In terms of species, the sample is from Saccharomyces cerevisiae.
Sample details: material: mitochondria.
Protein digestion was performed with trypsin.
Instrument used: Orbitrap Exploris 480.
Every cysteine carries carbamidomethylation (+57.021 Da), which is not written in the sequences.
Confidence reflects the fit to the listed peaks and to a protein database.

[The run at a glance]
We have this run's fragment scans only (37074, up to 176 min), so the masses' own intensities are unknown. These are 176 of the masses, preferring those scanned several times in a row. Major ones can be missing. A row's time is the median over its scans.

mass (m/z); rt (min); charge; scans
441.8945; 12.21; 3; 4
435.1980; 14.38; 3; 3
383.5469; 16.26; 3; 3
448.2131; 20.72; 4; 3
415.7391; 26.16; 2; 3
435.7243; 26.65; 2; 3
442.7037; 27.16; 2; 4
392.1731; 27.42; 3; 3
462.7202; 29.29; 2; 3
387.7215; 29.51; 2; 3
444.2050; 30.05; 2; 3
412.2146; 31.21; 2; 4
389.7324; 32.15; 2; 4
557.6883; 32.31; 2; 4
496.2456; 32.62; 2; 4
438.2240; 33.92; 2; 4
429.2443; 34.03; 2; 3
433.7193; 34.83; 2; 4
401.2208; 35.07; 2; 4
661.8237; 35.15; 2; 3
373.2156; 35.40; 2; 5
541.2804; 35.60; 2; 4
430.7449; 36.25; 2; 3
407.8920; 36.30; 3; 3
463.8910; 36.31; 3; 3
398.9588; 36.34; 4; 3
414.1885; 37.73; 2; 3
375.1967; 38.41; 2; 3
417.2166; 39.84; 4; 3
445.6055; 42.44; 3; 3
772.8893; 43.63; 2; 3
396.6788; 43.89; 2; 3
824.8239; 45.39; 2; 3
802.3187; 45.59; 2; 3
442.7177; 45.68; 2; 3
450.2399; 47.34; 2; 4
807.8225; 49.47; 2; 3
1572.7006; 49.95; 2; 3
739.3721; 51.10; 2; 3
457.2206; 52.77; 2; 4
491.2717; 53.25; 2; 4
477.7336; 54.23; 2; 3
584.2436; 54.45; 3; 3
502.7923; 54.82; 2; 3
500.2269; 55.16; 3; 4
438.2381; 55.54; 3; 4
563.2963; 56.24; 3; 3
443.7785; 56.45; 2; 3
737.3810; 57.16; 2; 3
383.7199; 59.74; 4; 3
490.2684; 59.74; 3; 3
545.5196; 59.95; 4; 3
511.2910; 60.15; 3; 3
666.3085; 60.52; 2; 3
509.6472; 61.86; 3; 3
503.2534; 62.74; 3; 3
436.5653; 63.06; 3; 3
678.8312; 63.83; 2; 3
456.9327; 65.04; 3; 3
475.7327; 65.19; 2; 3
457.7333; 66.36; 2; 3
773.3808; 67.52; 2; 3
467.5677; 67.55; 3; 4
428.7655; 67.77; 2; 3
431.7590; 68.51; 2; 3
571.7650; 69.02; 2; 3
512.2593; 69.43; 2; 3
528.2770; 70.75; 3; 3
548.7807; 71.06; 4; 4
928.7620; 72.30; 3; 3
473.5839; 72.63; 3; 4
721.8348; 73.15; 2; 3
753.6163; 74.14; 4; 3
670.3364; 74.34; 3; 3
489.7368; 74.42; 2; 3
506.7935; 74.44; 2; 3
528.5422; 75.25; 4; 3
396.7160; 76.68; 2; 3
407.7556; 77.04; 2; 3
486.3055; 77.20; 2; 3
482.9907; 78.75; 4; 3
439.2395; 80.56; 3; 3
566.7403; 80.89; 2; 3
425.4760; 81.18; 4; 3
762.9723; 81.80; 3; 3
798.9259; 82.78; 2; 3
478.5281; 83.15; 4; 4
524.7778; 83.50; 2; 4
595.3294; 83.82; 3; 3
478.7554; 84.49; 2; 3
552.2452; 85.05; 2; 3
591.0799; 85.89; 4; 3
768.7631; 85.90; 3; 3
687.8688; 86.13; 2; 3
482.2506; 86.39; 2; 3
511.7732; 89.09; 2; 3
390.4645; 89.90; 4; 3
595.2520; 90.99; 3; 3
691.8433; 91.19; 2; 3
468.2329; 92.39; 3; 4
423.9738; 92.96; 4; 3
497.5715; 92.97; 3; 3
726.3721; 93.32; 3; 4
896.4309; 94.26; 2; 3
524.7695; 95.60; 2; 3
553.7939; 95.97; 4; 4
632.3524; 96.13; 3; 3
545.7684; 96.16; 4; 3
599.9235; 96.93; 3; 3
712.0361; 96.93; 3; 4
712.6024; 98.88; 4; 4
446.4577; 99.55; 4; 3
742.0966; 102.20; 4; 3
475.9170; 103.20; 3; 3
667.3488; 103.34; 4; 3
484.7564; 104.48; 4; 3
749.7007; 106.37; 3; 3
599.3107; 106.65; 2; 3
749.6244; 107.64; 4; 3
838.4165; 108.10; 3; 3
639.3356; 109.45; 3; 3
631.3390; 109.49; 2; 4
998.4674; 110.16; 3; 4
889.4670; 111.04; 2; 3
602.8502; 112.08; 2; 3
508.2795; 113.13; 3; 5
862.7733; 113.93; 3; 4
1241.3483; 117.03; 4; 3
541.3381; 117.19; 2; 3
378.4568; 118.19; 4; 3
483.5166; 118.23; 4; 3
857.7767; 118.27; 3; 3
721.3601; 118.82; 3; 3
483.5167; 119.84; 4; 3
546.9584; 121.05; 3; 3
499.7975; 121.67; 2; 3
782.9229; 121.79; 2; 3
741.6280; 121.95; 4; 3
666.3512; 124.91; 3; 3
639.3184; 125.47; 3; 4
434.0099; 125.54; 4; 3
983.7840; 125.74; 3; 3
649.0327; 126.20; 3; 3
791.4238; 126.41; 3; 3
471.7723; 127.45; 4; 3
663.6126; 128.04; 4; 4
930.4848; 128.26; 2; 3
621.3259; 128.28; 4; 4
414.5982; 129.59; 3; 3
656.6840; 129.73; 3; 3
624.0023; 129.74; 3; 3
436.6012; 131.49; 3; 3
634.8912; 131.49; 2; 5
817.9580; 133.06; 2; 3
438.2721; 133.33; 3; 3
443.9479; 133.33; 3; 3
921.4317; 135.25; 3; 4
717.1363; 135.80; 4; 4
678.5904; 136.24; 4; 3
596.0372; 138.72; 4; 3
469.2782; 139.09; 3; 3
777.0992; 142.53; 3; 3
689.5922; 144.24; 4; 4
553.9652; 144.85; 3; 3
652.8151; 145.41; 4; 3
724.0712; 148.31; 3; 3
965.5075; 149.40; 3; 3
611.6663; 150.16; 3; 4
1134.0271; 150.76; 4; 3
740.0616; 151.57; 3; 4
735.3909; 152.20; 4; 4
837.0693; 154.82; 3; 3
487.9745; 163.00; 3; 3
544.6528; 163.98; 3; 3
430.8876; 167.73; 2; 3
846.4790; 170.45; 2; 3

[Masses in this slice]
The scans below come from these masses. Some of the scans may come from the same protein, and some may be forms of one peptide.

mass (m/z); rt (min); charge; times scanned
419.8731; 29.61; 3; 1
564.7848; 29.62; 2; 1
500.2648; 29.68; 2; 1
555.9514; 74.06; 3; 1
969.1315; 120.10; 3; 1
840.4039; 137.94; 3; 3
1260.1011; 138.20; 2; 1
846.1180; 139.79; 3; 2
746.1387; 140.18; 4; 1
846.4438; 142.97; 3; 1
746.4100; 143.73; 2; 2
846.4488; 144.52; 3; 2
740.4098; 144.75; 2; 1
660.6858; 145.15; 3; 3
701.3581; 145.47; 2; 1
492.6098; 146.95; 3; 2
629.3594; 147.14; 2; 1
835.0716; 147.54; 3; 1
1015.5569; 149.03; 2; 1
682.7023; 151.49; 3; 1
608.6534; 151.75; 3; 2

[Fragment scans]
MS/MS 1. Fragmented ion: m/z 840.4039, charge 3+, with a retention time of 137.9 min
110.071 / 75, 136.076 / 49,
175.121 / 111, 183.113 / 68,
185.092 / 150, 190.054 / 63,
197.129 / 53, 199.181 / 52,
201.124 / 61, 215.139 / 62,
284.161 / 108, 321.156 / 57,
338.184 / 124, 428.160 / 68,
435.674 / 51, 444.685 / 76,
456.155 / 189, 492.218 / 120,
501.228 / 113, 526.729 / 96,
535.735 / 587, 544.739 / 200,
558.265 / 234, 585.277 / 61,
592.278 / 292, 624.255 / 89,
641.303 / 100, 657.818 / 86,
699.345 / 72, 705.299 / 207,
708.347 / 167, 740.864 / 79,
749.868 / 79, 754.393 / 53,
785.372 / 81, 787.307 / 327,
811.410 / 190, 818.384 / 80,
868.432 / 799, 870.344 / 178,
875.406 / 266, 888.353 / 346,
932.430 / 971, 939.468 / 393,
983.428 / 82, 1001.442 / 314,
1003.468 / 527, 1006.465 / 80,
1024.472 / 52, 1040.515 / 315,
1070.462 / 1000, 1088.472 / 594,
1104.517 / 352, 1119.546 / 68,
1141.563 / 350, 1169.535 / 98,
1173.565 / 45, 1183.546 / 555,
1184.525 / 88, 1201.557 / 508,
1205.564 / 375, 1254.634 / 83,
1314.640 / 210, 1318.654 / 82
Top candidate: (+42.01)-M(+15.99)EHPAYTLSLLTTAGGLM(+15.99)GYYR [confident, 98%]
Source protein: TMEM14 protein homolog YJR085C (YJR085C, P47131)
Annotated peaks:
m/z 110.071: immonium H
m/z 136.076: immonium Y
m/z 175.121: y1
m/z 183.113: int(LS-18)
m/z 190.054: b1
m/z 197.129: int(TL-18)
m/z 201.124: int(LS)
m/z 215.139: int(TL)
m/z 321.156: y2-17
m/z 338.184: y2
m/z 428.160: a3
m/z 435.674: b7-18^2
m/z 444.685: b7^2
m/z 456.155: b3
m/z 492.218: b8-18^2
m/z 501.228: b8^2
m/z 535.735: b9-18^2
m/z 544.739: b9^2
m/z 558.265: y4
m/z 592.278: b10-18^2
m/z 624.255: b5
m/z 641.303: y5-64
m/z 657.818: b11^2
m/z 699.345: b12-18^2
m/z 705.299: y5
m/z 708.347: b12^2
m/z 749.868: b13-18^2
m/z 754.393: y6-64
m/z 785.372: b14-18^2
m/z 787.307: b6
m/z 811.410: y7-64
m/z 818.384: y6
m/z 868.432: y8-64
m/z 870.344: b7-18
m/z 875.406: y7
m/z 888.353: b7
m/z 932.430: y8
m/z 939.468: y17-18^2
m/z 983.428: b8-18
m/z 1001.442: b8
m/z 1003.468: y9
m/z 1024.472: b9-64
m/z 1040.515: y10-64
m/z 1070.462: b9-18
m/z 1088.472: b9
m/z 1104.517: y10
m/z 1141.563: y11-64
m/z 1173.565: a10
m/z 1183.546: b10-18
m/z 1201.557: b10
m/z 1205.564: y11
m/z 1314.640: b11
m/z 1318.654: y12

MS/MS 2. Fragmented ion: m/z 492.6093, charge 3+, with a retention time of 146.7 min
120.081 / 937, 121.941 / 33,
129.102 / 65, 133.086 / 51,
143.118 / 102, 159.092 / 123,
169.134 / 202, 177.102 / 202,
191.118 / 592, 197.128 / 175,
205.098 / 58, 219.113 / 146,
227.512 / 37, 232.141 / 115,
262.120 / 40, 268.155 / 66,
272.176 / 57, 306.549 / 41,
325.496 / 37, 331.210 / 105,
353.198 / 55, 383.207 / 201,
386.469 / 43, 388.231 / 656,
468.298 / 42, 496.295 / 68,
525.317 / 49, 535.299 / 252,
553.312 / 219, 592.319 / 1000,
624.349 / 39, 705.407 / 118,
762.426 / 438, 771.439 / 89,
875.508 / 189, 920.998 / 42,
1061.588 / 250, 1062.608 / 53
Top candidate: AFPVWLGIGFGVGR [confident, 99%]
Source protein: MICOS complex subunit MIC10 (MIC10, Q96VH5)
Annotated peaks:
m/z 120.081: immonium F
m/z 159.092: immonium W
m/z 169.134: int(PV-28)
m/z 177.102: int(GF-28)
m/z 191.118: a2
m/z 197.128: int(PV)
m/z 205.098: int(GF)
m/z 219.113: b2
m/z 232.141: y2
m/z 262.120: int(GFG)
m/z 268.155: y5^2
m/z 331.210: y3
m/z 383.207: int(PVW)
m/z 388.231: y4
m/z 496.295: int(PVWL)
m/z 535.299: y5
m/z 553.312: int(PVWLG)
m/z 592.319: y6
m/z 705.407: y7
m/z 762.426: y8
m/z 875.508: y9
m/z 1061.588: y10

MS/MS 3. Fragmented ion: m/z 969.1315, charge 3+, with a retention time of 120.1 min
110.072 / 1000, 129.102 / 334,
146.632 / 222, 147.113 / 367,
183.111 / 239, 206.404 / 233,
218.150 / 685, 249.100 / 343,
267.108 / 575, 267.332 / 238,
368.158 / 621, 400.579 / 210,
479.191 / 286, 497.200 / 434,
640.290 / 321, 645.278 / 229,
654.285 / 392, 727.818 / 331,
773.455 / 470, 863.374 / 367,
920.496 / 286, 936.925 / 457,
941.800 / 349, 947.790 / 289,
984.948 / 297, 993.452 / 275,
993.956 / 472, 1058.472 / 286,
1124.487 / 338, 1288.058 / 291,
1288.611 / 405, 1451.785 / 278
Top candidate: (+42.01)-SHTETQTQQSHFGVDFLM(+15.99)GGVSAAIAK [probable, 90%]
Source protein: ADP,ATP carrier protein 1 (AAC1, P04710)
Annotated peaks:
m/z 110.072: immonium H
m/z 129.102: y1-18
m/z 147.113: y1
m/z 218.150: y2
m/z 249.100: b4^2
m/z 267.108: b2
m/z 368.158: b3
m/z 479.191: b4-18
m/z 497.200: b4
m/z 645.278: b11-18^2
m/z 654.285: b11^2
m/z 727.818: b12^2
m/z 773.455: y9
m/z 863.374: b15^2
m/z 920.496: y10
m/z 936.925: b16^2
m/z 984.948: b17-17^2
m/z 993.452: b17^2
m/z 993.956: b17^2 isotope
m/z 1058.472: b18-17^2
m/z 1288.058: b24^2
m/z 1451.785: y15

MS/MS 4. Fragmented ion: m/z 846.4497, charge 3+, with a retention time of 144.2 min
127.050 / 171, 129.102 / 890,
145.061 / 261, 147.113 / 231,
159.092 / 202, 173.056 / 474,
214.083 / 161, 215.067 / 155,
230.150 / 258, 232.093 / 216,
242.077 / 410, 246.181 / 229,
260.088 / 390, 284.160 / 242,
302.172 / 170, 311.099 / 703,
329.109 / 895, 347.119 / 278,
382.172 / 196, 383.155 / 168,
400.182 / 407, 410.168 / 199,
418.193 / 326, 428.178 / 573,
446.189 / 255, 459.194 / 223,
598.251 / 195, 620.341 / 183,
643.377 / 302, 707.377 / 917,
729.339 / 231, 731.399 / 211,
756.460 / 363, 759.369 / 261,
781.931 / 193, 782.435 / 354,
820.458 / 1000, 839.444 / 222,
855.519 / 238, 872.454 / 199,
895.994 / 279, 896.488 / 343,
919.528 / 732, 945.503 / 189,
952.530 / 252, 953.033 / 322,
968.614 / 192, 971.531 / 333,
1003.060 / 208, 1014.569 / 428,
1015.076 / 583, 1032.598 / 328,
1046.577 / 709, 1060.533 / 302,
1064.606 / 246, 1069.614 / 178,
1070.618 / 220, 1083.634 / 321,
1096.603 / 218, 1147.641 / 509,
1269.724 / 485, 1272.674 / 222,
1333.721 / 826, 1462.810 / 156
Top candidate: N(+0.98)GSSVSTILDTKWDIVLSNM(+15.99)LVK [probable, 90%]
Source protein: MICOS complex subunit MIC10 (MIC10, Q96VH5)
Annotated peaks:
m/z 129.102: y1-18
m/z 145.061: a2
m/z 147.113: y1
m/z 159.092: immonium W
m/z 173.056: b2
m/z 230.150: int(TK)
m/z 232.093: a3
m/z 242.077: b3-18
m/z 246.181: y2
m/z 260.088: b3
m/z 284.160: int(STI-18)
m/z 302.172: int(STI)
m/z 329.109: b4-18
m/z 347.119: b4
m/z 418.193: a5
m/z 428.178: b5-18
m/z 446.189: b5
m/z 620.341: y5
m/z 643.377: y6-64
m/z 707.377: y6
m/z 729.339: b8-18
m/z 756.460: y7-64
m/z 781.931: y13^2
m/z 782.435: y13^2 isotope
m/z 820.458: y7
m/z 839.444: y14^2
m/z 895.994: y15^2
m/z 896.488: y15^2 isotope
m/z 919.528: y8
m/z 952.530: y16^2
m/z 953.033: y16^2 isotope
m/z 968.614: y9-64
m/z 1003.060: y17^2
m/z 1014.569: y18-64^2
m/z 1015.076: y18-64^2 isotope
m/z 1032.598: y9
m/z 1046.577: y18^2
m/z 1083.634: y10-64
m/z 1147.641: y10
m/z 1269.724: y11-64
m/z 1333.721: y11

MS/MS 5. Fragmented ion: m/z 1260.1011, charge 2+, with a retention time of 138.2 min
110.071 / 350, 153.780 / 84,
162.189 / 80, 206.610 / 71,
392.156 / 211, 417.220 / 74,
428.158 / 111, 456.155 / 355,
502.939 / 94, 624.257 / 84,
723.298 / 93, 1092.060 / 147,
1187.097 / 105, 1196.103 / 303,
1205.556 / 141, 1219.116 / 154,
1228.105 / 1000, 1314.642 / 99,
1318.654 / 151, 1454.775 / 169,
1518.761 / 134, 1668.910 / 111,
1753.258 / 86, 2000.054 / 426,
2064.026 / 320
Same neutral mass as scan 1, at another charge and at about the same time. The peaks in common include that scan's b3, b5, b11, y11 and y12.
Top candidate: (+42.01)-M(+15.99)EHPAYTLSLLTTAGGLM(+15.99)GYYR [possible, 60%]
Source protein: TMEM14 protein homolog YJR085C (YJR085C, P47131), if the peptide is right
Annotated peaks:
m/z 110.071: immonium H
m/z 392.156: b3-64
m/z 428.158: a3
m/z 456.155: b3
m/z 624.257: b5
m/z 1092.060: y20-18^2
m/z 1205.556: y11
m/z 1228.105: precursor-64^2
m/z 1314.642: b11
m/z 1318.654: y12
m/z 1518.761: y14
m/z 2000.054: y19-64
m/z 2064.026: y19

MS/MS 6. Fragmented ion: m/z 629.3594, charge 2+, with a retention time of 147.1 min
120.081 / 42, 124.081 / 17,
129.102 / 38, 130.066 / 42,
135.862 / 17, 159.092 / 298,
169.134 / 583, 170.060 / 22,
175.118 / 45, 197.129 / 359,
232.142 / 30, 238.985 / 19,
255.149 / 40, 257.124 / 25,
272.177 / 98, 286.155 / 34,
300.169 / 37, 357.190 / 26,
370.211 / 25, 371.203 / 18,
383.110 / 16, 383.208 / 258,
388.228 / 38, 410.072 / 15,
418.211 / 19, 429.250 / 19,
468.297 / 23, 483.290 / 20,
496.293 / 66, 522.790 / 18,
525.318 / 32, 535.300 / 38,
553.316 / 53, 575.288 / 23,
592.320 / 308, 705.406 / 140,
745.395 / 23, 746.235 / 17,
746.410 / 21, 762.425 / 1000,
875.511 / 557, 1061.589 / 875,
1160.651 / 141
Relative to scan 2, the neutral mass is about 218.10 Da lighter. Recurring here: that scan's y2, y4, y5, y6, y7, y8, y9 and y10.
Top candidate: PVWLGIGFGVGR [confident, 99%]
Source protein: MICOS complex subunit MIC10 (MIC10, Q96VH5)
Annotated peaks:
m/z 120.081: immonium F
m/z 159.092: immonium W
m/z 169.134: a2
m/z 175.118: y1
m/z 197.129: b2
m/z 232.142: y2
m/z 272.177: int(WL-28)
m/z 286.155: int(VW)
m/z 300.169: int(WL)
m/z 357.190: int(WLG)
m/z 371.203: y4-17
m/z 383.208: b3
m/z 388.228: y4
m/z 468.297: a4
m/z 496.293: b4
m/z 522.790: y10-17^2
m/z 525.318: a5
m/z 535.300: y5
m/z 553.316: b5
m/z 575.288: y6-17
m/z 592.320: y6
m/z 705.406: y7
m/z 745.395: y8-17
m/z 762.425: y8
m/z 875.511: y9
m/z 1061.589: y10
m/z 1160.651: y11

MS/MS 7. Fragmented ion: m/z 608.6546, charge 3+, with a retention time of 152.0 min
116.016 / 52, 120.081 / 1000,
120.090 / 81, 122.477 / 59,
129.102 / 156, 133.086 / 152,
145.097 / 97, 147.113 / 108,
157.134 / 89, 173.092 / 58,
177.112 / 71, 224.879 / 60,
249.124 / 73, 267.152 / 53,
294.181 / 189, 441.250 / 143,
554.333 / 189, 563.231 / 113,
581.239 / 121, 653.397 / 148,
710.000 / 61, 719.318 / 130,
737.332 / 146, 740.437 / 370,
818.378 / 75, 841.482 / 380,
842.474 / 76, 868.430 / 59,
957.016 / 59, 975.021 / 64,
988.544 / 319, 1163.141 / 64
Top candidate: TAM(+15.99)GFGVGVFTSVLFFK [probable, 90%]
Source protein: MICOS complex subunit MIC10 (MIC10, Q96VH5)
Annotated peaks:
m/z 120.081: immonium F
m/z 129.102: y1-18
m/z 145.097: a2
m/z 147.113: y1
m/z 173.092: b2
m/z 249.124: int(FT)
m/z 294.181: y2
m/z 441.250: y3
m/z 554.333: y4
m/z 563.231: b6-18
m/z 581.239: b6
m/z 653.397: y5
m/z 719.318: b8-18
m/z 737.332: b8
m/z 740.437: y6
m/z 841.482: y7
m/z 988.544: y8

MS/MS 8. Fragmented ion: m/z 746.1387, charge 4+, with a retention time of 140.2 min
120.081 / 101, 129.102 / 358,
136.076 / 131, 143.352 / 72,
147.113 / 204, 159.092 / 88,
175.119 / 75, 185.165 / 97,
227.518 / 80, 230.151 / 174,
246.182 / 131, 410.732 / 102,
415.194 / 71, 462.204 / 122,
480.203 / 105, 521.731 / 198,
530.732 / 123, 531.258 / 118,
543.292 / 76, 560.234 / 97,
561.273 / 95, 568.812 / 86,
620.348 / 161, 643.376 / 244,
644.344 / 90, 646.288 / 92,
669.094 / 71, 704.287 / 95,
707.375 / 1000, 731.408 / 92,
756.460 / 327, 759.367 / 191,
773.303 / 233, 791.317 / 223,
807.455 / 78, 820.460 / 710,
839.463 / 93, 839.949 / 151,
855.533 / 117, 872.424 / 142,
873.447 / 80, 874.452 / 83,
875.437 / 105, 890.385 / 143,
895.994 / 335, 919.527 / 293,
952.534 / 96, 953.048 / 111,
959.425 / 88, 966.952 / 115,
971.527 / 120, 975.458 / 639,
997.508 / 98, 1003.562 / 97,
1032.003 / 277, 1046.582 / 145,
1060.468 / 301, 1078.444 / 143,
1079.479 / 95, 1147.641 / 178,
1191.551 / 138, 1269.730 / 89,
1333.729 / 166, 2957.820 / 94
Relative to scan 4, the neutral mass is about 444.20 Da heavier. Shared peaks include that scan's y6, y7, y8, y10, y11, y15^2, y16^2 and y18^2. Shifted by that mass: that scan's b3 to 704.287 (b7 here), b4 to 791.317 (b8 here), b5 to 890.385 (b9 here).
Top candidate: DSNKN(+0.98)GSSVSTILDTKWDIVLSNM(+15.99)LVK [likely, 75%]; or DSN(+0.98)KNGSSVSTILDTKWDIVLSNM(+15.99)LVK [unlikely, 15%]
Source protein: MICOS complex subunit MIC10 (MIC10, Q96VH5)
Annotated peaks for the first candidate:
m/z 129.102: y1-18
m/z 147.113: y1
m/z 159.092: immonium W
m/z 230.151: int(TK)
m/z 246.182: y2
m/z 410.732: y7^2
m/z 415.194: int(NKN(+0.98)G)
m/z 462.204: int(LSNM(+15.99))
m/z 480.203: b10-18^2
m/z 530.732: b11-18^2
m/z 531.258: int(DTKW)
m/z 543.292: int(KWDI)
m/z 560.234: b5
m/z 620.348: y5
m/z 643.376: y6-64
m/z 704.287: b7
m/z 707.375: y6
m/z 731.408: y12^2
m/z 756.460: y7-64
m/z 773.303: b8-18
m/z 791.317: b8
m/z 820.460: y7
m/z 855.533: y8-64
m/z 890.385: b9
m/z 895.994: y15^2
m/z 919.527: y8
m/z 952.534: y16^2
m/z 966.952: b18-17^2
m/z 975.458: b18^2
m/z 1032.003: b19^2
m/z 1046.582: y18^2
m/z 1060.468: b11-18
m/z 1147.641: y10
m/z 1191.551: b12
m/z 1269.730: y11-64
m/z 1333.729: y11

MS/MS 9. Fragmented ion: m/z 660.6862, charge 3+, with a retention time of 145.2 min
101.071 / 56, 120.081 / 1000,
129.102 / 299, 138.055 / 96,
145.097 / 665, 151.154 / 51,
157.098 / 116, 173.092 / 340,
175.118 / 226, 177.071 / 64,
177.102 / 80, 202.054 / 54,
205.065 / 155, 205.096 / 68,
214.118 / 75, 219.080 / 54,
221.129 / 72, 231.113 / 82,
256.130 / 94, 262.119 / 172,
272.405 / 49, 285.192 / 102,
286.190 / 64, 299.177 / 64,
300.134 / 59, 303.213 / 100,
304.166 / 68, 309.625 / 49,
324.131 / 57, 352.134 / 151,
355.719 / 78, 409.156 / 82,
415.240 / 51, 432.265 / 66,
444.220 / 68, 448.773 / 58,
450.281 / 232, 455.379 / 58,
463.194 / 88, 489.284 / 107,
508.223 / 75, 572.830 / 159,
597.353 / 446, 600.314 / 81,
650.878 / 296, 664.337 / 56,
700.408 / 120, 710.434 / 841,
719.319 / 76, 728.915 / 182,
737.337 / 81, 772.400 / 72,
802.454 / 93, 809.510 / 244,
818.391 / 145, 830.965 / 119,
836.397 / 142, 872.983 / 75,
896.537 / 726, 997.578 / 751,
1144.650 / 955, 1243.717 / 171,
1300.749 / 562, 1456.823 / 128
Against scan 7, this peptide measures about 156.09 Da heavier. Shared peaks include that scan's b2 and b8. Moved by the same mass: that scan's y1 to 303.213 (y2 here), y2 to 450.281 (y3 here), y3 to 597.353 (y4 here), y4 to 710.434 (y5 here), y5 to 809.510 (y6 here).
Top candidate: TAM(+15.99)GFGVGVFTSVLFFKR [confident, 99%]
Source protein: MICOS complex subunit MIC10 (MIC10, Q96VH5)
Annotated peaks:
m/z 120.081: immonium F
m/z 129.102: int(GV-28)
m/z 145.097: a2
m/z 157.098: int(GV)
m/z 173.092: b2
m/z 175.118: y1
m/z 177.071: int(M(+15.99)G-28)
m/z 177.102: int(GF-28)
m/z 205.065: int(M(+15.99)G)
m/z 205.096: int(GF)
m/z 214.118: int(GVG)
m/z 219.080: int(AM(+15.99))
m/z 256.130: b3-64
m/z 262.119: int(GFG)
m/z 286.190: y2-17
m/z 299.177: y4^2
m/z 303.213: y2
m/z 304.166: int(FGV)
m/z 352.134: int(M(+15.99)GF)
m/z 355.719: y5^2
m/z 409.156: int(M(+15.99)GFG)
m/z 448.773: y7^2
m/z 450.281: y3
m/z 572.830: y9^2
m/z 597.353: y4
m/z 650.878: y11^2
m/z 700.408: y12^2
m/z 710.434: y5
m/z 719.319: b8-18
m/z 728.915: y13^2
m/z 737.337: b8
m/z 772.400: b9-64
m/z 802.454: y14^2
m/z 809.510: y6
m/z 818.391: b9-18
m/z 830.965: y15^2
m/z 836.397: b9
m/z 896.537: y7
m/z 997.578: y8
m/z 1144.650: y9
m/z 1243.717: y10
m/z 1300.749: y11
m/z 1456.823: y13

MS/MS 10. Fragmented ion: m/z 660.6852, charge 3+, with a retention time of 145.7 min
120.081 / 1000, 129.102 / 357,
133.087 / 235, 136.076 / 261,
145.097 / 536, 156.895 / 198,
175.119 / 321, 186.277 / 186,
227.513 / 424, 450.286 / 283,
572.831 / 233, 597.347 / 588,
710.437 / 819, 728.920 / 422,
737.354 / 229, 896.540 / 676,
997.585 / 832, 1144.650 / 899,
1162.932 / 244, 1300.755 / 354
The same precursor as scan 9. Recurring here: that scan's y4, y5, y7, y8, y9, y9^2, y11 and y13^2.
Top candidate: TAM(+15.99)GFGVGVFTSVLFFKR [confident, 99%]
Source protein: MICOS complex subunit MIC10 (MIC10, Q96VH5)
Annotated peaks:
m/z 120.081: immonium F
m/z 145.097: a2
m/z 175.119: y1
m/z 450.286: y3
m/z 572.831: y9^2
m/z 597.347: y4
m/z 710.437: y5
m/z 728.920: y13^2
m/z 896.540: y7
m/z 997.585: y8
m/z 1144.650: y9
m/z 1300.755: y11

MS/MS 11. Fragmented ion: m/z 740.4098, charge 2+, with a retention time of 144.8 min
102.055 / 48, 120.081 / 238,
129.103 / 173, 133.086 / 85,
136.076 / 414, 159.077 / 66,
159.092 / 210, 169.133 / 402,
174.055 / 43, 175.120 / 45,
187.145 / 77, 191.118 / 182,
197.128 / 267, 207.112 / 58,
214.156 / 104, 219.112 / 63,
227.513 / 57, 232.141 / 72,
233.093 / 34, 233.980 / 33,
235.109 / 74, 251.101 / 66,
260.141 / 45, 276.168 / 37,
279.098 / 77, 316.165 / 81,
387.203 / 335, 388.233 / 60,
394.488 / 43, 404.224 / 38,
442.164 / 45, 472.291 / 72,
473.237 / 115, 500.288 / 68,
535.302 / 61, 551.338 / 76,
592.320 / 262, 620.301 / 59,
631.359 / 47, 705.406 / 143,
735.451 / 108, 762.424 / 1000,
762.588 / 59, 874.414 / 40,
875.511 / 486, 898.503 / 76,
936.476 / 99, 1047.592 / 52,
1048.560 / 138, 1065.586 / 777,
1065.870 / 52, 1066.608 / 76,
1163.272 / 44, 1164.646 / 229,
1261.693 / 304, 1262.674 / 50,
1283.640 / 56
Against scan 2, the neutral mass is about 4.00 Da heavier. Shared peaks include that scan's b2, y2, y4, y5, y6, y7, y8 and y9. Moved by the same mass: that scan's y10 to 1065.586.
Top candidate: AFPVW(+3.99)LGIGFGVGR [probable, 90%]
Source protein: MICOS complex subunit MIC10 (MIC10, Q96VH5)
Annotated peaks:
m/z 120.081: immonium F
m/z 159.092: immonium W
m/z 169.133: int(PV-28)
m/z 175.120: y1
m/z 191.118: a2
m/z 197.128: int(PV)
m/z 219.112: b2
m/z 232.141: y2
m/z 316.165: b3
m/z 387.203: int(PVW(+3.99))
m/z 388.233: y4
m/z 500.288: int(PVW(+3.99)L)
m/z 535.302: y5
m/z 592.320: y6
m/z 631.359: y12^2
m/z 705.406: y7
m/z 762.424: y8
m/z 875.511: y9
m/z 1048.560: y10-17
m/z 1065.586: y10
m/z 1164.646: y11
m/z 1261.693: y12

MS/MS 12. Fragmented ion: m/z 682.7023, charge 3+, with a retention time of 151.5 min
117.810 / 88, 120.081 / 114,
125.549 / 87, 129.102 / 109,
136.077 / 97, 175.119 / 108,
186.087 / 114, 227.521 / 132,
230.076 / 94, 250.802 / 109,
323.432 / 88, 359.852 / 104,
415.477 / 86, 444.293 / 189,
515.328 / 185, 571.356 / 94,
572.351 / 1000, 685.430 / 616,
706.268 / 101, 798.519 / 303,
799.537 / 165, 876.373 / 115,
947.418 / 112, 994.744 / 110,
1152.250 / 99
Top candidate: DGGLEM(+31.99)ALGASTLLLGAGVIR [probable, 85%]
Source protein: TMEM14 protein homolog YJR085C (YJR085C, P47131)
Annotated peaks:
m/z 175.119: y1
m/z 186.087: int(GAG)
m/z 230.076: b3
m/z 444.293: y4
m/z 515.328: y5
m/z 572.351: y6
m/z 685.430: y7
m/z 706.268: b7
m/z 798.519: y8
m/z 876.373: b9
m/z 947.418: b10

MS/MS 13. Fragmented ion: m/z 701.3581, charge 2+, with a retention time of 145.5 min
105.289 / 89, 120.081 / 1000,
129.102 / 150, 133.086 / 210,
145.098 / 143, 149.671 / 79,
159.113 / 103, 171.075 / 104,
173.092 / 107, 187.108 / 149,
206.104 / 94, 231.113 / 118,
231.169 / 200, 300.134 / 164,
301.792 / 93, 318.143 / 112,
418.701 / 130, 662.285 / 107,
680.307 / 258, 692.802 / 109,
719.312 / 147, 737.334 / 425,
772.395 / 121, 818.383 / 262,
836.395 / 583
Against scan 9, the neutral mass is about 578.34 Da lighter. The peaks in common include that scan's b2, b8 and b9. Moved by the same mass: that scan's y6 to 231.169 (y2 here).
Top candidate: TAM(+15.99)GFGVGVFTSVL [probable, 85%]
Source protein: MICOS complex subunit MIC10 (MIC10, Q96VH5)
Annotated peaks:
m/z 120.081: immonium F
m/z 145.098: a2
m/z 159.113: int(SV-28)
m/z 173.092: b2
m/z 187.108: int(SV)
m/z 231.169: y2
m/z 680.307: b7
m/z 719.312: b8-18
m/z 737.334: b8
m/z 772.395: b9-64
m/z 818.383: b9-18
m/z 836.395: b9

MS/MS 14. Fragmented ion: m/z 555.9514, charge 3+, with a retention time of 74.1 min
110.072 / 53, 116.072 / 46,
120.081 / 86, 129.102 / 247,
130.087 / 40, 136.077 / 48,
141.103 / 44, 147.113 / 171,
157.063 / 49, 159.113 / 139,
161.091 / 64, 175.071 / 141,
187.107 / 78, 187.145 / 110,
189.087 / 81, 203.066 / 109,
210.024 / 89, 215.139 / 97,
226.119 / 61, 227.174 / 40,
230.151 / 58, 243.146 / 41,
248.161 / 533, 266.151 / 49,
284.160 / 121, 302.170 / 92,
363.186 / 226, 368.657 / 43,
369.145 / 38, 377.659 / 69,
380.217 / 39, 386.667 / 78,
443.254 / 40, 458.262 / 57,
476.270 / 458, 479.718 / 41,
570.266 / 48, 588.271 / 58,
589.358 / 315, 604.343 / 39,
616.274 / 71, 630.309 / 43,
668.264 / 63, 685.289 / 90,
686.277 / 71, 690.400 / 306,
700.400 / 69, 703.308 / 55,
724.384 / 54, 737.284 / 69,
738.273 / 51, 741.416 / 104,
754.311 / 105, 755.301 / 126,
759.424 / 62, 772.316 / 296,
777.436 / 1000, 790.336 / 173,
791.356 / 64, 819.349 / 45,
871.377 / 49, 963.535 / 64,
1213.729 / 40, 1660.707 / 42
Top candidate: DSNKNGSSVSTILDTK [probable, 90%]
Source protein: MICOS complex subunit MIC10 (MIC10, Q96VH5)
Annotated peaks:
m/z 116.072: y2-17^2
m/z 129.102: y1-18
m/z 130.087: y1-17
m/z 147.113: y1
m/z 159.113: int(SV-28)
m/z 161.091: int(ST-28)
m/z 175.071: a2
m/z 187.107: int(SV)
m/z 187.145: int(TI-28)
m/z 189.087: int(ST)
m/z 203.066: b2
m/z 215.139: int(TI)
m/z 227.174: int(IL)
m/z 230.151: y2-18
m/z 243.146: int(NK)
m/z 248.161: y2
m/z 284.160: int(STI-18)
m/z 302.170: int(STI)
m/z 363.186: y3
m/z 380.217: y7-18^2
m/z 386.667: b8-18^2
m/z 443.254: int(TILD)
m/z 458.262: y4-18
m/z 476.270: y4
m/z 479.718: b10-18^2
m/z 588.271: a6
m/z 589.358: y5
m/z 616.274: b6
m/z 685.289: b7-18
m/z 686.277: b7-17
m/z 690.400: y6
m/z 703.308: b7
m/z 759.424: y7-18
m/z 772.316: b8-18
m/z 777.436: y7
m/z 790.336: b8
m/z 871.377: b9-18
m/z 963.535: y9

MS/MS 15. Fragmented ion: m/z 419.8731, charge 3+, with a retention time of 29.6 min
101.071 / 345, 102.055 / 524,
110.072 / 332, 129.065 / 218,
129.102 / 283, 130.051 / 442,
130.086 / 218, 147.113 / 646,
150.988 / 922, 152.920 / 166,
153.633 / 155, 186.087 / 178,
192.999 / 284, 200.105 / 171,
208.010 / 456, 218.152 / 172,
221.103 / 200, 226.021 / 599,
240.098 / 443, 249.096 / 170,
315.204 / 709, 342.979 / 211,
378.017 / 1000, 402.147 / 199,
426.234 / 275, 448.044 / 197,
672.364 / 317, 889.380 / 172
Top candidate: (+42.01)-SEQAQTQQPAK [confident, 99%]
Source protein: MICOS complex subunit MIC10 (MIC10, Q96VH5)
Annotated peaks:
m/z 101.071: immonium Q
m/z 102.055: a1
m/z 129.102: y1-18
m/z 130.051: b1
m/z 130.086: y1-17
m/z 147.113: y1
m/z 218.152: y2
m/z 315.204: y3
m/z 426.234: y4-17
m/z 672.364: y6

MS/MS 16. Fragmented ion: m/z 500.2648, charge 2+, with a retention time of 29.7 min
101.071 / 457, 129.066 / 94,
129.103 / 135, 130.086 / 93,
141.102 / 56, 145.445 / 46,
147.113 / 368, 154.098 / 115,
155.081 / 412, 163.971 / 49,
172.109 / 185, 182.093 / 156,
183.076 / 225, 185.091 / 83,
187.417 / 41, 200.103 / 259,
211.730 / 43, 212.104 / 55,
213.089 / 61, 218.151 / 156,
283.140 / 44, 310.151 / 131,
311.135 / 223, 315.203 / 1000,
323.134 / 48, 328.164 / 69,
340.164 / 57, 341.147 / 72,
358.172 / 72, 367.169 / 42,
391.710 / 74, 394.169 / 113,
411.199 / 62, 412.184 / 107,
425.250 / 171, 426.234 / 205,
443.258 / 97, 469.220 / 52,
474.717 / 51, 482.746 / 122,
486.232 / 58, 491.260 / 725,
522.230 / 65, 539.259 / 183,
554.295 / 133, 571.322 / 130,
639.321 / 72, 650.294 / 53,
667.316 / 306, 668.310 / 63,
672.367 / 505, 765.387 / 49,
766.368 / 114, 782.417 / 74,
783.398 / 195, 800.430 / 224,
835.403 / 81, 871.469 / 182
Compared with scan 15, the neutral mass is about 258.08 Da lighter. Shared peaks include that scan's y1, y2, y3 and y6.
Top candidate: QAQTQQPAK [confident, 99%]
Source protein: MICOS complex subunit MIC10 (MIC10, Q96VH5)
Annotated peaks:
m/z 101.071: a1
m/z 129.103: y1-18
m/z 130.086: y1-17
m/z 147.113: y1
m/z 172.109: a2
m/z 182.093: b2-18
m/z 183.076: b2-17
m/z 200.103: b2
m/z 218.151: y2
m/z 310.151: b3-18
m/z 311.135: b3-17
m/z 315.203: y3
m/z 328.164: b3
m/z 340.164: int(QTQ-18)
m/z 358.172: int(QTQ)
m/z 391.710: y7-18^2
m/z 411.199: b4-18
m/z 412.184: b4-17
m/z 425.250: y4-18
m/z 426.234: y4-17
m/z 443.258: y4
m/z 486.232: int(QTQQ)
m/z 491.260: precursor-18^2
m/z 539.259: b5-18
m/z 554.295: y5-17
m/z 571.322: y5
m/z 667.316: b6-18
m/z 668.310: b6-17
m/z 672.367: y6
m/z 782.417: y7-18
m/z 783.398: y7-17
m/z 800.430: y7
m/z 835.403: b8-18
m/z 871.469: y8

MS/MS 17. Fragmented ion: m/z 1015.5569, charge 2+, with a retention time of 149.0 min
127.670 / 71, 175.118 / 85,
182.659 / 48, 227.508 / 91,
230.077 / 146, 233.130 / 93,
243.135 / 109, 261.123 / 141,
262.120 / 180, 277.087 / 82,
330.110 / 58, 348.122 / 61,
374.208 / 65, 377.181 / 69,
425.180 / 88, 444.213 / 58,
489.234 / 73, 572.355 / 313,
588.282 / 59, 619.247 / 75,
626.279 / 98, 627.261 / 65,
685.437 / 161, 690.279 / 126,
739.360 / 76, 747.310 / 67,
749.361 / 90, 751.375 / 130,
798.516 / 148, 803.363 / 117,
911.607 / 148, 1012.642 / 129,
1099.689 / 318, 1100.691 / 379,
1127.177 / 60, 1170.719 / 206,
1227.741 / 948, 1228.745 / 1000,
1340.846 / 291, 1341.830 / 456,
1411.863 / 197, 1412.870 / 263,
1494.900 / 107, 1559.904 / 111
Compared with scan 12, this peptide measures about 15.99 Da lighter. The peaks in common include that scan's b3, y1, y6, y7 and y8. Shifted by that mass: scan 12's b7 to 690.279.
Top candidate: DGGLEM(+15.99)ALGASTLLLGAGVIR [probable, 90%]
Source protein: TMEM14 protein homolog YJR085C (YJR085C, P47131)
Annotated peaks:
m/z 175.118: y1
m/z 230.077: b3
m/z 243.135: int(LE)
m/z 277.087: int(EM(+15.99))
m/z 330.110: int(EM(+15.99)A-18)
m/z 348.122: int(EM(+15.99)A)
m/z 572.355: y6
m/z 619.247: b6
m/z 626.279: b7-64
m/z 685.437: y7
m/z 690.279: b7
m/z 739.360: b8-64
m/z 798.516: y8
m/z 803.363: b8
m/z 911.607: y9
m/z 1012.642: y10
m/z 1099.689: y11
m/z 1100.691: y11 isotope
m/z 1170.719: y12
m/z 1227.741: y13
m/z 1228.745: y13 isotope
m/z 1340.846: y14
m/z 1411.863: y15
m/z 1412.870: y15 isotope
m/z 1494.900: y16-64

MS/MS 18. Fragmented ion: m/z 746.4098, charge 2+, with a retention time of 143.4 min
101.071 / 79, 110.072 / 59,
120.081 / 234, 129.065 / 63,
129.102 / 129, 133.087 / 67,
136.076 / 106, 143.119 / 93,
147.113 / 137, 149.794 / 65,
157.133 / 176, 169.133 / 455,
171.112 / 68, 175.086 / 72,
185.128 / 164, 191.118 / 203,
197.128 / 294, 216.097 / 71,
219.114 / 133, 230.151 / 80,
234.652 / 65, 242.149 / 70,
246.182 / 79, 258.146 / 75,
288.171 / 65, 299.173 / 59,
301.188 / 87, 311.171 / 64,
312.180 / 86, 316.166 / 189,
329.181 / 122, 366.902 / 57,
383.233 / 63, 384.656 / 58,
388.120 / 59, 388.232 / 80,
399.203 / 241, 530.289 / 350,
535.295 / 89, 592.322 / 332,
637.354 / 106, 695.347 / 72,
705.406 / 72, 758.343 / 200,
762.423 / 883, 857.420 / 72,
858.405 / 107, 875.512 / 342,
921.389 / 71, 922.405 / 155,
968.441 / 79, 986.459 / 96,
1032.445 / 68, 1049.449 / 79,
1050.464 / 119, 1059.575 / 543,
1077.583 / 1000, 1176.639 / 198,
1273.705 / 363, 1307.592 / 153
Relative to scan 2, the neutral mass is about 16.00 Da heavier. The peaks in common include scan 2's b2, y4, y5, y6, y7, y8 and y9. Shifted by that mass: that scan's y10 to 1077.583.
Top candidate: AFPVW(+15.99)LGIGFGVGR [probable, 90%]
Source protein: MICOS complex subunit MIC10 (MIC10, Q96VH5)
Annotated peaks:
m/z 120.081: immonium F
m/z 143.119: int(LG-28)
m/z 169.133: int(PV-28)
m/z 171.112: int(LG)
m/z 191.118: a2
m/z 197.128: int(PV)
m/z 219.114: b2
m/z 288.171: a3
m/z 316.166: b3
m/z 388.232: y4
m/z 399.203: int(PVW(+15.99))
m/z 535.295: y5
m/z 592.322: y6
m/z 637.354: y12^2
m/z 705.406: y7
m/z 762.423: y8
m/z 875.512: y9
m/z 1077.583: y10
m/z 1176.639: y11
m/z 1273.705: y12

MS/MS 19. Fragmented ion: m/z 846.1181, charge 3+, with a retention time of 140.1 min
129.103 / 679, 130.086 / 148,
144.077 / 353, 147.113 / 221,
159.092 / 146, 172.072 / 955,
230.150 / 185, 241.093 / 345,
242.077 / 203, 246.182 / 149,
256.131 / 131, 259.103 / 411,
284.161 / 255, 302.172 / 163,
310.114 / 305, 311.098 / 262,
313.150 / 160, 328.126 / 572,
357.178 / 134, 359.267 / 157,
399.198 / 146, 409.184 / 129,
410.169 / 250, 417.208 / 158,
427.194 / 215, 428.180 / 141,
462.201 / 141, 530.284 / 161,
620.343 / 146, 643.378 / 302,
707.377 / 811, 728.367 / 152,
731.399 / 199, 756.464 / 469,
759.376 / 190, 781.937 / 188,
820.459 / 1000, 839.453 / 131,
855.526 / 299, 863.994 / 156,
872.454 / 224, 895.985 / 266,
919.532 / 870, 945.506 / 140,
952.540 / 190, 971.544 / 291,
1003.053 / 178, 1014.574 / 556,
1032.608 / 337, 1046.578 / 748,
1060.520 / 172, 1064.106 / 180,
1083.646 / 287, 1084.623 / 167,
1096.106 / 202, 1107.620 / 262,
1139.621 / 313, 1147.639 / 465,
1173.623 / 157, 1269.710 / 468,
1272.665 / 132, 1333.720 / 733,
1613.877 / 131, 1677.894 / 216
Against scan 4, the neutral mass is about 0.99 Da lighter. Shared peaks include that scan's y10, y11, y13^2, y14^2, y15^2, y16^2, y17^2 and y18^2.
Top candidate: NGSSVSTILDTKWDIVLSNM(+15.99)LVK [confident, 99%]
Source protein: MICOS complex subunit MIC10 (MIC10, Q96VH5)
Annotated peaks:
m/z 129.103: y1-18
m/z 130.086: y1-17
m/z 144.077: a2
m/z 147.113: y1
m/z 159.092: immonium W
m/z 172.072: b2
m/z 230.150: int(TK)
m/z 241.093: b3-18
m/z 242.077: b3-17
m/z 246.182: y2
m/z 259.103: b3
m/z 284.161: int(STI-18)
m/z 302.172: int(STI)
m/z 328.126: b4-18
m/z 359.267: y3
m/z 427.194: b5-18
m/z 428.180: b5-17
m/z 462.201: int(LSNM(+15.99))
m/z 620.343: y5
m/z 643.378: y6-64
m/z 707.377: y6
m/z 728.367: b8-18
m/z 731.399: y12^2
m/z 756.464: y7-64
m/z 781.937: y13^2
m/z 820.459: y7
m/z 839.453: y14^2
m/z 855.526: y8-64
m/z 863.994: y15-64^2
m/z 895.985: y15^2
m/z 919.532: y8
m/z 952.540: y16^2
m/z 1003.053: y17^2
m/z 1014.574: y18-64^2
m/z 1032.608: y9
m/z 1046.578: y18^2
m/z 1064.106: y19-64^2
m/z 1083.646: y10-64
m/z 1096.106: y19^2
m/z 1107.620: y20-64^2
m/z 1139.621: y20^2
m/z 1147.639: y10
m/z 1333.720: y11
m/z 1677.894: y14

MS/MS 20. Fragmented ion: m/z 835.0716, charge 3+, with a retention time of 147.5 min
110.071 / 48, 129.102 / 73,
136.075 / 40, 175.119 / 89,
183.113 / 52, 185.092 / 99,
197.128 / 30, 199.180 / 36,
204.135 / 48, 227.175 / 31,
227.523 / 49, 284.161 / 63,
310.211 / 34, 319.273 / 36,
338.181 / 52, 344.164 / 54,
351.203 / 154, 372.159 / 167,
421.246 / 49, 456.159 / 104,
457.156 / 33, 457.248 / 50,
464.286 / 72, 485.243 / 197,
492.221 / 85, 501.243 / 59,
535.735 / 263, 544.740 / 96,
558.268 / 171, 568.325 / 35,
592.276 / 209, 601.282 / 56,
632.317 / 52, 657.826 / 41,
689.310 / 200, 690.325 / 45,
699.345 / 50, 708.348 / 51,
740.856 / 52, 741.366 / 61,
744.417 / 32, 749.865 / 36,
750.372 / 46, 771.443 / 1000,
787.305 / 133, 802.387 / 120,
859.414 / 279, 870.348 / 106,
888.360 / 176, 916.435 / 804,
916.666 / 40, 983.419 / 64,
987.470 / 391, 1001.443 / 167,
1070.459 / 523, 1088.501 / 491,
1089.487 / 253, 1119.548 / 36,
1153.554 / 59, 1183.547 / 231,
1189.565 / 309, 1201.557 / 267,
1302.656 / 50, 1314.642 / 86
Relative to scan 1, this peptide measures about 16.00 Da lighter. The peaks in common include scan 1's b9^2, b10, b11, b11^2, b12^2, y1, y2 and y4. Shifted by that mass: that scan's y5 to 689.310, y6 to 802.387, y7 to 859.414, y8 to 916.435, y9 to 987.470.
Top candidate: (+42.01)-M(+15.99)EHPAYTLSLLTTAGGLMGYYR [confident, 98%]
Source protein: TMEM14 protein homolog YJR085C (YJR085C, P47131)
Annotated peaks:
m/z 110.071: immonium H
m/z 136.075: immonium Y
m/z 175.119: y1
m/z 199.180: int(LL-28)
m/z 227.175: int(LL)
m/z 338.181: y2
m/z 456.159: b3
m/z 492.221: b8-18^2
m/z 501.243: y3
m/z 535.735: b9-18^2
m/z 544.740: b9^2
m/z 558.268: y4
m/z 592.276: b10-18^2
m/z 601.282: b10^2
m/z 657.826: b11^2
m/z 689.310: y5
m/z 699.345: b12-18^2
m/z 708.348: b12^2
m/z 749.865: b13-18^2
m/z 750.372: b13-18^2 isotope
m/z 787.305: b6
m/z 802.387: y6
m/z 859.414: y7
m/z 870.348: b7-18
m/z 888.360: b7
m/z 916.435: y8
m/z 983.419: b8-18
m/z 987.470: y9
m/z 1001.443: b8
m/z 1070.459: b9-18
m/z 1088.501: y10
m/z 1183.547: b10-18
m/z 1189.565: y11
m/z 1201.557: b10
m/z 1302.656: y12
m/z 1314.642: b11

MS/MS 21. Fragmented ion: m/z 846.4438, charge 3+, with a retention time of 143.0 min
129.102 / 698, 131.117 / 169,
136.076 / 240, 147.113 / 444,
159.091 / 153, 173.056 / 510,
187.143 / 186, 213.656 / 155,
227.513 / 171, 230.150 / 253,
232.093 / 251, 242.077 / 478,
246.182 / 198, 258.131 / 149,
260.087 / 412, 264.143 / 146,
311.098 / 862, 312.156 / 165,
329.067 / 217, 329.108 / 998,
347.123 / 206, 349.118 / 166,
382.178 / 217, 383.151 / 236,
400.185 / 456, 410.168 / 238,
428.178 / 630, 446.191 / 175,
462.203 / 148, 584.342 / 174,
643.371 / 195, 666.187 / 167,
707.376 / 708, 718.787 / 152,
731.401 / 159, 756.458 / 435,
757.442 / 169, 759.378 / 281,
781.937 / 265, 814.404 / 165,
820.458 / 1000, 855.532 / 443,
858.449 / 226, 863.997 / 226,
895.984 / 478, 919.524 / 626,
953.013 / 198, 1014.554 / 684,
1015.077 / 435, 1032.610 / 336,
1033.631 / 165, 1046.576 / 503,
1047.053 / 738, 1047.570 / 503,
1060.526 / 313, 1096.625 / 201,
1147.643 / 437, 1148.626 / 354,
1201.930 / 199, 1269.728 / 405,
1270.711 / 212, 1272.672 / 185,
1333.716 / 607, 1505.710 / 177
Same precursor as scan 4. The peaks in common include that scan's y7, y8, y9, y10, y11, y13^2, y15^2 and y18^2.
Top candidate: N(+0.98)GSSVSTILDTKWDIVLSNM(+15.99)LVK [confident, 98%]
Source protein: MICOS complex subunit MIC10 (MIC10, Q96VH5)
Annotated peaks:
m/z 129.102: y1-18
m/z 147.113: y1
m/z 159.091: immonium W
m/z 173.056: b2
m/z 230.150: int(TK)
m/z 232.093: a3
m/z 242.077: b3-18
m/z 246.182: y2
m/z 260.087: b3
m/z 329.108: b4-18
m/z 347.123: b4
m/z 349.118: int(SNM(+15.99))
m/z 428.178: b5-18
m/z 446.191: b5
m/z 462.203: int(LSNM(+15.99))
m/z 707.376: y6
m/z 731.401: y12^2
m/z 756.458: y7-64
m/z 781.937: y13^2
m/z 820.458: y7
m/z 855.532: y8-64
m/z 895.984: y15^2
m/z 919.524: y8
m/z 1032.610: y9
m/z 1046.576: y18^2
m/z 1147.643: y10
m/z 1333.716: y11
m/z 1505.710: b14

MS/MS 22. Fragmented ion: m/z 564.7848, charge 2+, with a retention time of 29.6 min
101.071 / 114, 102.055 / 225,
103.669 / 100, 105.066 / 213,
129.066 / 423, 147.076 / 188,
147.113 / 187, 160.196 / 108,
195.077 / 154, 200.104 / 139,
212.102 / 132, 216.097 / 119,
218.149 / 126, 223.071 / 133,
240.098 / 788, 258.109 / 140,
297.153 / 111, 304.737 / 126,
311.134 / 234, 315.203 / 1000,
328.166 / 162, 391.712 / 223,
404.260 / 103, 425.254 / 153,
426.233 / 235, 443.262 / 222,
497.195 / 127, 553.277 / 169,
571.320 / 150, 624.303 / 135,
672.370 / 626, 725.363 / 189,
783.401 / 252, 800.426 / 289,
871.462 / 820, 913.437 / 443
Compared with scan 16, the neutral mass is about 129.04 Da heavier. Shared peaks include scan 16's y1, y2, y3, y4, y5, y6, y7 and y8.
Top candidate: EQAQTQQPAK [confident, 99%]
Source protein: MICOS complex subunit MIC10 (MIC10, Q96VH5)
Annotated peaks:
m/z 101.071: immonium Q
m/z 102.055: a1
m/z 147.113: y1
m/z 200.104: int(QA)
m/z 218.149: y2
m/z 240.098: b2-18
m/z 258.109: b2
m/z 297.153: int(QPA)
m/z 311.134: b3-18
m/z 315.203: y3
m/z 391.712: y7-18^2
m/z 425.254: y4-18
m/z 426.233: y4-17
m/z 443.262: y4
m/z 571.320: y5
m/z 672.370: y6
m/z 783.401: y7-17
m/z 800.426: y7
m/z 871.462: y8

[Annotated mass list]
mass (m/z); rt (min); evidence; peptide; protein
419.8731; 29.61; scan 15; (+42.01)-SEQAQTQQPAK; MIC10
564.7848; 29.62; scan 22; EQAQTQQPAK; MIC10
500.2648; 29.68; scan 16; QAQTQQPAK; MIC10
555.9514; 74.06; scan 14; DSNKNGSSVSTILDTK; MIC10
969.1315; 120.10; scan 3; (+42.01)-SHTETQTQQSHFGVDFLM(+15.99)GGVSAAIAK; AAC1
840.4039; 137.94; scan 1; (+42.01)-M(+15.99)EHPAYTLSLLTTAGGLM(+15.99)GYYR; YJR085C
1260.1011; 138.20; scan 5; (+42.01)-M(+15.99)EHPAYTLSLLTTAGGLM(+15.99)GYYR (uncertain); YJR085C, if the peptide is right
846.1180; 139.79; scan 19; NGSSVSTILDTKWDIVLSNM(+15.99)LVK; MIC10
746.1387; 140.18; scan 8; DSNKN(+0.98)GSSVSTILDTKWDIVLSNM(+15.99)LVK (site uncertain); MIC10
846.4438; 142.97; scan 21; N(+0.98)GSSVSTILDTKWDIVLSNM(+15.99)LVK; MIC10
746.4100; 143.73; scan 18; AFPVW(+15.99)LGIGFGVGR; MIC10
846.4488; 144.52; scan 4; N(+0.98)GSSVSTILDTKWDIVLSNM(+15.99)LVK; MIC10
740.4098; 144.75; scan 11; AFPVW(+3.99)LGIGFGVGR; MIC10
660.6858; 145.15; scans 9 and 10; TAM(+15.99)GFGVGVFTSVLFFKR; MIC10
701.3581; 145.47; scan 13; TAM(+15.99)GFGVGVFTSVL; MIC10
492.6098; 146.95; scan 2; AFPVWLGIGFGVGR; MIC10
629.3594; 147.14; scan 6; PVWLGIGFGVGR; MIC10
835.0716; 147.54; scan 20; (+42.01)-M(+15.99)EHPAYTLSLLTTAGGLMGYYR; YJR085C
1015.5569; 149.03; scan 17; DGGLEM(+15.99)ALGASTLLLGAGVIR; YJR085C
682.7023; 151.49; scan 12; DGGLEM(+31.99)ALGASTLLLGAGVIR; YJR085C
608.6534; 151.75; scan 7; TAM(+15.99)GFGVGVFTSVLFFK; MIC10

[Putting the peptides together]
- Scans 1, 12, 17 and 20: 2 peptides of TMEM14 protein homolog YJR085C (YJR085C, P47131). These scans cover residues 1-22 and 51-71 of its 105 residues. Scan 5 may belong here too.
- Scans 2, 4, 6, 7, 8, 9, 10, 11, 13, 14, 15, 16, 18, 19, 21 and 22: 11 peptides of MICOS complex subunit MIC10 (MIC10, Q96VH5). These scans cover residues 2-12, 18-62 and 64-77 of its 97 residues.